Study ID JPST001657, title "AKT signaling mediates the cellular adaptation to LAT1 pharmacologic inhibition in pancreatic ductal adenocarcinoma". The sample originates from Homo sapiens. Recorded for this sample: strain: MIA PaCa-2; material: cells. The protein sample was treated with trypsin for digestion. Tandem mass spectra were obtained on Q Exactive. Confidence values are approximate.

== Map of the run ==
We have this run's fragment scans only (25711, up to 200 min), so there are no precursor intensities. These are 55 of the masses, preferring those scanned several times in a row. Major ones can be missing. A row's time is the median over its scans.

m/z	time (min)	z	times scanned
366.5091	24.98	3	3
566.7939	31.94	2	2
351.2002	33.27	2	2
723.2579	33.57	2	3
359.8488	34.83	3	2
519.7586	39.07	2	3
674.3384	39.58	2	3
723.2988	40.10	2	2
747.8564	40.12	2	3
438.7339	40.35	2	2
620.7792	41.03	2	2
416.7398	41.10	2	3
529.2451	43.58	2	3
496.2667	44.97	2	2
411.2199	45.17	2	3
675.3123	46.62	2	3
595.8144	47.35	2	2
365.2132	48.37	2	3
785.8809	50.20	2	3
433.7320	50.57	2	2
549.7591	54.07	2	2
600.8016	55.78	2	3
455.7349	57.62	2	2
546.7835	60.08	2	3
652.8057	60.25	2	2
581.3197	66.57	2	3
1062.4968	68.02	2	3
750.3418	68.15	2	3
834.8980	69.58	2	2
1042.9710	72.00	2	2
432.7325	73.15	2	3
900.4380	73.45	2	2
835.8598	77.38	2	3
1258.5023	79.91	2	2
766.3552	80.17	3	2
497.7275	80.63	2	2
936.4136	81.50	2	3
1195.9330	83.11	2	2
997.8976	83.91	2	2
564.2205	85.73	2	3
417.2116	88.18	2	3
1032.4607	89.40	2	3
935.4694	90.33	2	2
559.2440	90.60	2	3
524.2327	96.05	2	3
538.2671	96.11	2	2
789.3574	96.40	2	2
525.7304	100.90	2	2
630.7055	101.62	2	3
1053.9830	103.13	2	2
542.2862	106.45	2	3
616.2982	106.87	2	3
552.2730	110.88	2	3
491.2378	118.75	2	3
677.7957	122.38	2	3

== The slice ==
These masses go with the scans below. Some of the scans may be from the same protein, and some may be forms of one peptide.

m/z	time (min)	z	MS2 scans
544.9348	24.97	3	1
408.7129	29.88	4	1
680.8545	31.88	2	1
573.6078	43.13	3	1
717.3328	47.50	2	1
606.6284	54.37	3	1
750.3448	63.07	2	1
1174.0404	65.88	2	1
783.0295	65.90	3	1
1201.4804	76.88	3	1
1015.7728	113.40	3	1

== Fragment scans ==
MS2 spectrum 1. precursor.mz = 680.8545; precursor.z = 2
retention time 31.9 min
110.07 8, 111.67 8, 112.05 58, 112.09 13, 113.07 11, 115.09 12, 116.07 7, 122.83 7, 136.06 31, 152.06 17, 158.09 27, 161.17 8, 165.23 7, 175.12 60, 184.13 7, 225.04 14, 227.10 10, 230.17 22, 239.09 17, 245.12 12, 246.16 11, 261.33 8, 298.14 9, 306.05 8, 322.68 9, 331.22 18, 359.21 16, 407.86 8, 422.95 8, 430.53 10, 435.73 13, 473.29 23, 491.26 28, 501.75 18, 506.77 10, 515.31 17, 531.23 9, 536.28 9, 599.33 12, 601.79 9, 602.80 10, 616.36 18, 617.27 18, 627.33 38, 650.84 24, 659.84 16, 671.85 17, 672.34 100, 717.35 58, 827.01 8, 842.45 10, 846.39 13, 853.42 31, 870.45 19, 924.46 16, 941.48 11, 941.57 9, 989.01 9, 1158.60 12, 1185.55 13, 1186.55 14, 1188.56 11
Interpreted peaks:
ion	m/z
y1	175.12
y5	491.26
y7	717.35
y8	846.39
y9++	501.75
b1	359.21
b2	515.31
b5	870.45
b5++	435.73
b6	941.48
b7++	506.77
y1-NH3	158.09
y2-NH3	245.12
b3-NH3	627.33
b5-NH3	853.42
b6-NH3	924.46
a1	331.22
a3	616.36
a5	842.45
precursor-H2O++	671.85
precursor-NH3++	672.34
int(EP)	227.10
int(PEA)	298.14
R-NH3 immonium	112.09
cleaved tag	230.17
Rank 1: [TMT6plex]-EREPEAASSR
Conf.: 99%
From: Ubiquitin carboxyl-terminal hydrolase 39 (USP39, Q53GS9)

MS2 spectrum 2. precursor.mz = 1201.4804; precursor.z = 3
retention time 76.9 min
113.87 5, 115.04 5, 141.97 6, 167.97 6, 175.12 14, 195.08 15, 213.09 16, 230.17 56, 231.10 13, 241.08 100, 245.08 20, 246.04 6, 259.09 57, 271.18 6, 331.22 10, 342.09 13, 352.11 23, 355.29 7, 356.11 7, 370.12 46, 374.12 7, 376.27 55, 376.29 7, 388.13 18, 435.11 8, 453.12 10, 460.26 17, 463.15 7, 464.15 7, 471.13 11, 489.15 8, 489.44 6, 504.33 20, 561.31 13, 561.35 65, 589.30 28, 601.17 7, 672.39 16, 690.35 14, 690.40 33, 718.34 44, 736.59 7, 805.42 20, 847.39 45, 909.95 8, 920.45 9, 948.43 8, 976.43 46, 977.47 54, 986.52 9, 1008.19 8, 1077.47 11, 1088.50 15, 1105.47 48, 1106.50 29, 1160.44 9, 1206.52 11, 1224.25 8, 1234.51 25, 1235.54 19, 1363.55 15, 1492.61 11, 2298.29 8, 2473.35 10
Interpreted peaks:
ion	m/z
y1	376.27
y2	504.33
y3	561.35
y4	690.40
y5	805.42
y6	920.45
y7	977.47
y8	1106.50
y9	1235.54
b1	331.22
b2	460.26
b3	589.30
b4	718.34
b5	847.39
b6	976.43
b7	1105.47
b8	1234.51
b9	1363.55
b10	1492.61
y4-H2O	672.39
y8-H2O	1088.50
a3	561.31
a4	690.35
a7	1077.47
a8	1206.52
int(EE-CO)	231.10
int(EE-H2O)	241.08
int(ED)	245.08
int(EE)	259.09
int(EED-H2O)	356.11
int(EEE-H2O)	370.12
int(EED)	374.12
int(EEE)	388.13
int(EEDD)	489.15
cleaved tag	230.17
Rank 1: [TMT6plex]-TEEEEEEEEEEEEDDEEEEGDDEGQK[TMT6plex]
Conf.: 99%
From: Apoptotic chromatin condensation inducer in the nucleus (ACIN1, Q9UKV3)

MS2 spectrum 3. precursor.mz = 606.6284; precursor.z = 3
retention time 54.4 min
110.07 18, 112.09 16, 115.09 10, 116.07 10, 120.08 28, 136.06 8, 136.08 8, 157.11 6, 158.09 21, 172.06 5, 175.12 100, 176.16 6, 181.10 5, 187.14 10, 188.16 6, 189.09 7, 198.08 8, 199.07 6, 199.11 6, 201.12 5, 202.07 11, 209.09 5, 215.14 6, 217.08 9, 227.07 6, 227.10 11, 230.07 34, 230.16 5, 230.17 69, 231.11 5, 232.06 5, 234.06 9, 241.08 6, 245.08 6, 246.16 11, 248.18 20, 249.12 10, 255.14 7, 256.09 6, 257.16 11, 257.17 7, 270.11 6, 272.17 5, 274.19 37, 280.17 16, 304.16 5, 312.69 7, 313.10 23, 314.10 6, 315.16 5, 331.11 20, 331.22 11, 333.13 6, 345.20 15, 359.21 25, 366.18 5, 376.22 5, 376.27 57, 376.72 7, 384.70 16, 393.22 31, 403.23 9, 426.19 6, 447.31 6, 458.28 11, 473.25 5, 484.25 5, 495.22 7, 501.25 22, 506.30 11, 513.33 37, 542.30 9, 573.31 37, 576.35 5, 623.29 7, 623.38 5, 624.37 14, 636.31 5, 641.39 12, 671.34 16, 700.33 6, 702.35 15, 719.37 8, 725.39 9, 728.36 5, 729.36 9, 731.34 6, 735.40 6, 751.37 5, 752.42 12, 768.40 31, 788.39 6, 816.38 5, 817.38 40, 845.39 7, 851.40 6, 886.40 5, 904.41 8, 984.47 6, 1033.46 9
Interpreted peaks:
ion	m/z
y1	175.12
y2	274.19
y3	403.23
y4++	280.17
y6++	393.22
y8++	501.25
y10++	623.29
b1	359.21
b2	458.28
b3	573.31
b4	702.35
b5	817.38
b6	904.41
b7	1033.46
y1-H2O	157.11
y1-NH3	158.09
y2-NH3	257.16
y4-NH3	542.30
y5-NH3	671.34
y6-NH3	768.40
y6-NH3++	384.70
y8-NH3	984.47
b6-H2O	886.40
a1	331.22
R-NH3 immonium	112.09
cleaved tag	230.17
Rank 1: [TMT6plex]-EVDEDSEPEREVR
Conf.: 99%
From: Ubiquitin carboxyl-terminal hydrolase 39 (USP39, Q53GS9)

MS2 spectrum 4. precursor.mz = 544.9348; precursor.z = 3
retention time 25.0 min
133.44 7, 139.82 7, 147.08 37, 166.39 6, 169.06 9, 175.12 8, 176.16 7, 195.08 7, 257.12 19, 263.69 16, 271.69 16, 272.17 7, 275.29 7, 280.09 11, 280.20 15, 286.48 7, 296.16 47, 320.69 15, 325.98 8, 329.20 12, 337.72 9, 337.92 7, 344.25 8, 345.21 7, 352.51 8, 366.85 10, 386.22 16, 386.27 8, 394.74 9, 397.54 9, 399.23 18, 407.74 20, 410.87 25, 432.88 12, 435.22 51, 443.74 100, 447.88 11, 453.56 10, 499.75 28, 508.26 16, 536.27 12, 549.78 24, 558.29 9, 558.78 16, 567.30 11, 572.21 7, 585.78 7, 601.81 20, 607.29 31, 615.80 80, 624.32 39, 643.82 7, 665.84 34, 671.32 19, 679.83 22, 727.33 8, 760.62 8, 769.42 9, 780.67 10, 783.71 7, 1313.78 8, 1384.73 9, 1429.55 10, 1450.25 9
Interpreted peaks:
ion	m/z
y2	147.08
b1	386.27
b2++	271.69
b3++	329.20
b4++	386.22
b5++	443.74
b6++	508.26
b7++	558.78
b8++	615.80
b9++	679.83
y3-H2O	257.12
b3-NH3++	320.69
b5-NH3++	435.22
b6-NH3++	499.75
b7-H2O++	549.78
b8-NH3++	607.29
b9-NH3++	671.32
Rank 1: [TMT6plex]-RRDNDETNQQGA
Conf.: 99%
From: Ubiquitin carboxyl-terminal hydrolase 39 (USP39, Q53GS9)

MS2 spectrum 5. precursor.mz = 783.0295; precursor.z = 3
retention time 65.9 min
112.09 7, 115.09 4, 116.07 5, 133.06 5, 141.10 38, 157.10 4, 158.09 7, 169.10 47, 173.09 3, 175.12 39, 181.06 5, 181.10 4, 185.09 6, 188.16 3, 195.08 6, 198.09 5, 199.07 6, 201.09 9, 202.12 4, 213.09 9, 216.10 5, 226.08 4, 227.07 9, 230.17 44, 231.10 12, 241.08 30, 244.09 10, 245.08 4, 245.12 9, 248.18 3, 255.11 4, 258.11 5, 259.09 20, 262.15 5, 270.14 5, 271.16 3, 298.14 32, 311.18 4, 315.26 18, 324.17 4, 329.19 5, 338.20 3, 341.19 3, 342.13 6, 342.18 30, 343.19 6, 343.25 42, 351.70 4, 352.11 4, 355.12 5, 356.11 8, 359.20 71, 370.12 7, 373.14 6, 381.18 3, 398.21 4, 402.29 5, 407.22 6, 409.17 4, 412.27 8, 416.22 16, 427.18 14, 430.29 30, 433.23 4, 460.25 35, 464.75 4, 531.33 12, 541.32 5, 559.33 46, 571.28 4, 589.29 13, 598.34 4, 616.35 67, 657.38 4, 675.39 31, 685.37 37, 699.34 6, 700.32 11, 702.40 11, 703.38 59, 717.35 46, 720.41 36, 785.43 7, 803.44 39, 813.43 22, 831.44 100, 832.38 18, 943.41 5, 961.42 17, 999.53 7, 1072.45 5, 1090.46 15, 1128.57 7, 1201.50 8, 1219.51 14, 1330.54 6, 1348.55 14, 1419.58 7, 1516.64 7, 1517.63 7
Interpreted peaks:
ion	m/z
y1	175.12
y2	262.15
y3	359.20
y4	460.25
y5	589.29
y6	717.35
y7	832.38
y8	961.42
y9	1090.46
y10	1219.51
y11	1348.55
y12	1419.58
y13	1516.64
b1	343.25
b2	430.29
b3	559.33
b4	616.35
b5	703.38
b6	831.44
b8	999.53
b9	1128.57
y1-NH3	158.09
y2-NH3	245.12
y3-H2O	341.19
y3-NH3	342.18
y5-H2O	571.28
y6-H2O	699.34
y6-NH3	700.32
y8-H2O	943.41
y9-H2O	1072.45
y10-H2O	1201.50
y11-H2O	1330.54
b2-H2O	412.27
b3-H2O	541.32
b4-H2O	598.34
b5-H2O	685.37
b6-H2O	813.43
a1	315.26
a2	402.29
a3	531.33
a5	675.39
a6	803.44
int(PA-CO)	141.10
int(PS-CO)	157.10
int(PA)	169.10
int(AE-CO)	173.09
int(PS)	185.09
int(SQ-H2O)	198.09
int(AE)	201.09
int(ET-H2O)	213.09
int(SQ)	216.10
int(ED-H2O)	227.07
int(ET)	231.10
int(EE-H2O)	241.08
int(DQ)	244.09
int(ED)	245.08
int(QE)	258.11
int(EE)	259.09
int(PAE)	298.14
int(EDQ-H2O)	355.12
int(EDQ)	373.14
int(PAEE)	427.18
R-NH3 immonium	112.09
cleaved tag	230.17
y13 M+1	1517.63
Rank 1: [TMT6plex]-LSEGSQPAEEEEDQETPSR
Conf.: 99%
From: Apoptotic chromatin condensation inducer in the nucleus (ACIN1, Q9UKV3)

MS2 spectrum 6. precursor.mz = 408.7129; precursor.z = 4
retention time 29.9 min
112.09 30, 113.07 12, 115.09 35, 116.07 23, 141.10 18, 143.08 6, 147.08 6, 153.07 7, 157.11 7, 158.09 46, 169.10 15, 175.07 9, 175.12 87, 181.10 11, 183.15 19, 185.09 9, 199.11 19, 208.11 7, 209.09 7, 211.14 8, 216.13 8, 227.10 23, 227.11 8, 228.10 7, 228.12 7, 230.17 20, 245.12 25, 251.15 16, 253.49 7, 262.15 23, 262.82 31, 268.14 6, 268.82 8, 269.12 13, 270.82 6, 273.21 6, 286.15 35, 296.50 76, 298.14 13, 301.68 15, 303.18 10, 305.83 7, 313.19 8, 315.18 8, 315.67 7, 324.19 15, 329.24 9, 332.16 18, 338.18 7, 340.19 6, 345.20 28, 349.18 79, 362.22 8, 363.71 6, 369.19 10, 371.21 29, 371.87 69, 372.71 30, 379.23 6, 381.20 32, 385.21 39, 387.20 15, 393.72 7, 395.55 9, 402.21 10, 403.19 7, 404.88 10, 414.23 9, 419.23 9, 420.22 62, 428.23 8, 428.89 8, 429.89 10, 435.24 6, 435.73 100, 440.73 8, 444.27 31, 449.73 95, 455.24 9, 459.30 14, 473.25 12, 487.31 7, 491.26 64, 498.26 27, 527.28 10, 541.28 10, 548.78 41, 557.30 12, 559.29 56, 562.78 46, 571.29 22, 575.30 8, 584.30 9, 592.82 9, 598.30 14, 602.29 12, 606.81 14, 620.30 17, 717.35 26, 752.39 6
Against scan 1, this peptide measures about 271.13 Da heavier. Shared peaks include that scan's y1, y5 and y7. Moved by the same mass, divided by the ion's charge: that scan's b5++ to 571.29 (b7++ here).
Interpreted peaks:
ion	m/z
y1	175.12
y2	262.15
y3	349.18
y4	420.22
y5	491.26
y6	620.30
y7	717.35
y11+++	429.89
b1	345.20
b2++	251.15
b3++	315.67
b4++	393.72
b4+++	262.82
b5+++	305.83
b6+++	338.18
b7++	571.29
b7+++	381.20
b8++	606.81
b8+++	404.88
y1-H2O	157.11
y1-NH3	158.09
y2-NH3	245.12
y3-NH3	332.16
y4-H2O	402.21
y4-NH3	403.19
y5-H2O	473.25
y6-H2O	602.29
b4-NH3++	385.21
b5-NH3++	449.73
b6-NH3++	498.26
b7-NH3++	562.78
b8-NH3++	598.30
int(AA-CO)	115.09
int(AA)	143.08
int(SS-CO)	147.08
int(SS)	175.07
int(EP-CO)	199.11
int(EP-H2O)	209.09
int(EP)	227.10
int(RE-H2O)	268.14
int(RE)	286.15
int(PEA)	298.14
R-NH3 immonium	112.09
cleaved tag	230.17
Rank 1: [TMT6plex]-DREREPEAASSR
Conf.: 99%
From: Ubiquitin carboxyl-terminal hydrolase 39 (USP39, Q53GS9)

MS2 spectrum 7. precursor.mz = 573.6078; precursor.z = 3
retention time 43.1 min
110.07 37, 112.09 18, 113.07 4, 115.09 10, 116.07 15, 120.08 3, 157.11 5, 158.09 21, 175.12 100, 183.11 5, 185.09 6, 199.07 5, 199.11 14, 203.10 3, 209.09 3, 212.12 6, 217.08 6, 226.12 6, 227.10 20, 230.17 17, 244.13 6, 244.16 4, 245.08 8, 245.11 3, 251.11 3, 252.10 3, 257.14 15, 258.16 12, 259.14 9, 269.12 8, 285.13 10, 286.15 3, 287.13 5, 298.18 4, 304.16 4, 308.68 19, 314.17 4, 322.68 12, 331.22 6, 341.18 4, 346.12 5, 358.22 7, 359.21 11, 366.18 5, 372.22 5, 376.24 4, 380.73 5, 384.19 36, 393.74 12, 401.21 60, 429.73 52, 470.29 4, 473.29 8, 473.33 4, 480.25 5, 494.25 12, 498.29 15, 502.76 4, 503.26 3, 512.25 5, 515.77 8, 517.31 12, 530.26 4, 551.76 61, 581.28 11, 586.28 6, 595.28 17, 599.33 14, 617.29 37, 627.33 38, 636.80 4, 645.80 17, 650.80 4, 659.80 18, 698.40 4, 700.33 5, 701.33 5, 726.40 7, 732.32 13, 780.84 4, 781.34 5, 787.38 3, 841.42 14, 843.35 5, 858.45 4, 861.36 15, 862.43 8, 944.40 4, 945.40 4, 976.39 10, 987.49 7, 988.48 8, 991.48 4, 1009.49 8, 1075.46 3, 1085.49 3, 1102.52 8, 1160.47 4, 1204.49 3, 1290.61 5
Interpreted peaks:
ion	m/z
y1	175.12
y2	304.16
y3	401.21
y4	530.26
y5	617.29
y6	732.32
y7	861.36
y8	976.39
y9	1075.46
y10	1204.49
b1	359.21
b2++	258.16
b3++	322.68
b4++	372.22
b5	858.45
b5++	429.73
b6	987.49
b6++	494.25
b7	1102.52
b7++	551.76
b8++	595.28
b9++	659.80
y1-H2O	157.11
y1-NH3	158.09
y2-H2O	286.15
y2-NH3	287.13
y3-NH3	384.19
y4-H2O	512.25
y7-H2O	843.35
b2-NH3	498.29
b3-NH3	627.33
b3-NH3++	314.17
b4-NH3	726.40
b5-NH3	841.42
b7-NH3	1085.49
b8-H2O++	586.28
b9-H2O++	650.80
a1	331.22
int(SE-H2O)	199.07
int(EP-CO)	199.11
int(EP-H2O)	209.09
int(SE)	217.08
int(EP)	227.10
int(DE)	245.08
R-NH3 immonium	112.09
cleaved tag	230.17
Rank 1: [TMT6plex]-EREVDEDSEPER
Conf.: 99%
From: Ubiquitin carboxyl-terminal hydrolase 39 (USP39, Q53GS9)

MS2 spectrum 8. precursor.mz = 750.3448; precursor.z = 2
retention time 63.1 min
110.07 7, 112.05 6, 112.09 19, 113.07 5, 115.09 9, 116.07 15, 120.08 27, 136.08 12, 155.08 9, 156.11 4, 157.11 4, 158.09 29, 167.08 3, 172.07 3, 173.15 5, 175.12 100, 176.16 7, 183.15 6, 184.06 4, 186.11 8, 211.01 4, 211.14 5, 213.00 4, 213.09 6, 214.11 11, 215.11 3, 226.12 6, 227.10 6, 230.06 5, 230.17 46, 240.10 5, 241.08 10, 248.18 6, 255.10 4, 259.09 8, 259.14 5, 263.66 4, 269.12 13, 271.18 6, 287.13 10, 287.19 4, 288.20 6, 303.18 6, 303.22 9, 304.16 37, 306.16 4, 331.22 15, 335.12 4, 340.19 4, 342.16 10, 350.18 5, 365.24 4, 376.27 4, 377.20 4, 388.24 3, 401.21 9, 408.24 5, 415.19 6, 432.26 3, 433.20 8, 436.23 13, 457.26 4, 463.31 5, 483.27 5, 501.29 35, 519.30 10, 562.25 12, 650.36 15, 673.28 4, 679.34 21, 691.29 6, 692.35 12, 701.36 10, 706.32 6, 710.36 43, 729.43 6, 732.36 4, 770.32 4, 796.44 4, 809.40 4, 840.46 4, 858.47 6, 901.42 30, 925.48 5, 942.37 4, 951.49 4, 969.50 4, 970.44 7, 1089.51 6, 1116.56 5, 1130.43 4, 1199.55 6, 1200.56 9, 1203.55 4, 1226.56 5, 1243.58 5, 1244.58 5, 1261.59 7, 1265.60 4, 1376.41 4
Interpreted peaks:
ion	m/z
y1	175.12
y2	304.16
y3	433.20
y4	562.25
y5	691.29
y7	901.42
b1	331.22
b2	432.26
b5	809.40
y1-H2O	157.11
y1-NH3	158.09
y2-NH3	287.13
y3-H2O	415.19
y5-H2O	673.28
y8-H3PO4	970.44
b3-H3PO4	501.29
b6-H3PO4	840.46
b7-H3PO4	969.50
a1	303.22
precursor-H3PO4++	701.36
int(PLE)	340.19
R-NH3 immonium	112.09
cleaved tag	230.17
Rank 1: [TMT6plex]-TTS[Phospho]PLEEEER
Conf.: 99%
From: Apoptotic chromatin condensation inducer in the nucleus (ACIN1, Q9UKV3)

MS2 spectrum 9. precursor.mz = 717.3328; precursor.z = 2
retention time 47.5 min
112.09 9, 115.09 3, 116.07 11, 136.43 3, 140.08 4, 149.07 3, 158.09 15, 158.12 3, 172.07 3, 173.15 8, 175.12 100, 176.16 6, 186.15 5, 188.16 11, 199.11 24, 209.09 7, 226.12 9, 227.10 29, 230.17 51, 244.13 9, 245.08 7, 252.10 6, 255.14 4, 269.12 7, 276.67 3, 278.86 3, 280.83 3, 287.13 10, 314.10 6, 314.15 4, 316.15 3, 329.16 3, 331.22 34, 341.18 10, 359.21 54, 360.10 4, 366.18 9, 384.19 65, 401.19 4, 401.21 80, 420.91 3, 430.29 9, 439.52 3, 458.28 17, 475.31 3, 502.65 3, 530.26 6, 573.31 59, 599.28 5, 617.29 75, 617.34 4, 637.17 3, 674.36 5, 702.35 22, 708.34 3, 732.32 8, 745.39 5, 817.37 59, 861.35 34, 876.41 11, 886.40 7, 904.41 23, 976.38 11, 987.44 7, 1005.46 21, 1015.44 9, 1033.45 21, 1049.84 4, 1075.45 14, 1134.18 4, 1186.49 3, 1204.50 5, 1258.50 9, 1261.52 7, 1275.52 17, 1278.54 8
Against scan 7, the neutral mass is about 285.15 Da lighter. Shared peaks include scan 7's y1, y3, y4, y5, y6, y7, y8 and y9. Shifted by that mass: that scan's b5 to 573.31 (b3 here), b6 to 702.35 (b4 here), b7 to 817.37 (b5 here).
Interpreted peaks:
ion	m/z
y1	175.12
y3	401.21
y4	530.26
y5	617.29
y6	732.32
y7	861.35
y8	976.38
y9	1075.45
b1	359.21
b2	458.28
b3	573.31
b4	702.35
b5	817.37
b6	904.41
b7	1033.45
y1-NH3	158.09
y2-NH3	287.13
y3-NH3	384.19
y5-H2O	599.28
b6-H2O	886.40
b7-H2O	1015.44
a1	331.22
a2	430.29
a4	674.36
a6	876.41
a7	1005.46
int(EP-CO)	199.11
int(EP-H2O)	209.09
int(EP)	227.10
int(DE)	245.08
int(DED)	360.10
R-NH3 immonium	112.09
cleaved tag	230.17
Rank 1: [TMT6plex]-EVDEDSEPER
Conf.: 99%
From: Ubiquitin carboxyl-terminal hydrolase 39 (USP39, Q53GS9)

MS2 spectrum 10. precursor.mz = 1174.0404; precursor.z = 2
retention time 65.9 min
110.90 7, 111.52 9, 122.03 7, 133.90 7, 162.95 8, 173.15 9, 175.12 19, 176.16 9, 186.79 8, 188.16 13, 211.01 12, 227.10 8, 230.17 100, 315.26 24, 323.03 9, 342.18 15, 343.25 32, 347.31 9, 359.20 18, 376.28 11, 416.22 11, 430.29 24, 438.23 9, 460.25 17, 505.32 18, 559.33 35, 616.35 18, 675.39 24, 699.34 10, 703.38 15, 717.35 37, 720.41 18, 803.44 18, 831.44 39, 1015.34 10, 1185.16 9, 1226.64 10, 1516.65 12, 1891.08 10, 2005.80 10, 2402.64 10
Same neutral mass as scan 5, in a different charge state and at about the same time. The peaks in common include that scan's b4, b5, b6, y1, y3, y4, y6 and y13.
Interpreted peaks:
ion	m/z
y1	175.12
y3	359.20
y4	460.25
y6	717.35
y13	1516.65
b1	343.25
b2	430.29
b3	559.33
b4	616.35
b5	703.38
b6	831.44
y3-NH3	342.18
y6-H2O	699.34
a1	315.26
a5	675.39
a6	803.44
cleaved tag	230.17
Rank 1: [TMT6plex]-LSEGSQPAEEEEDQETPSR
Conf.: 99%
From: Apoptotic chromatin condensation inducer in the nucleus (ACIN1, Q9UKV3)

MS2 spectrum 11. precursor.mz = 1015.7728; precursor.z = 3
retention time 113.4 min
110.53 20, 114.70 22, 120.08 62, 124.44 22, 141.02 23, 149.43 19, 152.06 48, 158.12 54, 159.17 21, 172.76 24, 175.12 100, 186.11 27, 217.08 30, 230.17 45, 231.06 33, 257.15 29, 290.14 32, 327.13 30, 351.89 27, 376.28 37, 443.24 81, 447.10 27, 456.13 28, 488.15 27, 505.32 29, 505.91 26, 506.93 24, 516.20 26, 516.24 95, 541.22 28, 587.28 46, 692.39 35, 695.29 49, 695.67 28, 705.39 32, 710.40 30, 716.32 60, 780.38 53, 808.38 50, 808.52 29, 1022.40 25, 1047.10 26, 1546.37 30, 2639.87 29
Interpreted peaks:
ion	m/z
y1	175.12
y2	290.14
y4	516.24
y5	587.28
y6	716.32
b3	541.22
b5	695.29
b6	808.38
b3-H3PO4	443.24
b6-H3PO4	710.40
a6	780.38
F immonium	120.08
cleaved tag	230.17
Rank 1: [TMT6plex]-GSS[Phospho]PGIQDTLEAEDGAFETDEAPEDR
Conf.: 70%
Runners-up: [TMT6plex]-GS[Phospho]SPGIQDTLEAEDGAFETDEAPEDR (confidence 20%)
From: WD repeat-containing protein 3 (WDR3, Q9UNX4)

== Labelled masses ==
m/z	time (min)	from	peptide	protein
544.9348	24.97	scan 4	[TMT6plex]-RRDNDETNQQGA	USP39
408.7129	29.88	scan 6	[TMT6plex]-DREREPEAASSR	USP39
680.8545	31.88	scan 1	[TMT6plex]-EREPEAASSR	USP39
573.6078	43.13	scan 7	[TMT6plex]-EREVDEDSEPER	USP39
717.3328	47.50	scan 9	[TMT6plex]-EVDEDSEPER	USP39
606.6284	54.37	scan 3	[TMT6plex]-EVDEDSEPEREVR	USP39
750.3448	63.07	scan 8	[TMT6plex]-TTS[Phospho]PLEEEER	ACIN1
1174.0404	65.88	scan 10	[TMT6plex]-LSEGSQPAEEEEDQETPSR	ACIN1
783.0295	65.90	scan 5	[TMT6plex]-LSEGSQPAEEEEDQETPSR	ACIN1
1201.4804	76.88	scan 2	[TMT6plex]-TEEEEEEEEEEEEDDEEEEGDDEGQK[TMT6plex]	ACIN1
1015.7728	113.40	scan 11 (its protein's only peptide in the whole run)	[TMT6plex]-GSS[Phospho]PGIQDTLEAEDGAFETDEAPEDR (site uncertain)	WDR3 (rests on one peptide)

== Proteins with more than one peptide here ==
- Scans 1, 3, 4, 6, 7 and 9: 6 peptides of Ubiquitin carboxyl-terminal hydrolase 39 (USP39, Q53GS9). These scans cover residues 33-44, 75-89 and 554-565 of its 565 residues.
- Scans 2, 5, 8 and 10: 3 peptides of Apoptotic chromatin condensation inducer in the nucleus (ACIN1, Q9UKV3). These scans cover residues 239-257, 269-294 and 363-372 of its 1341 residues.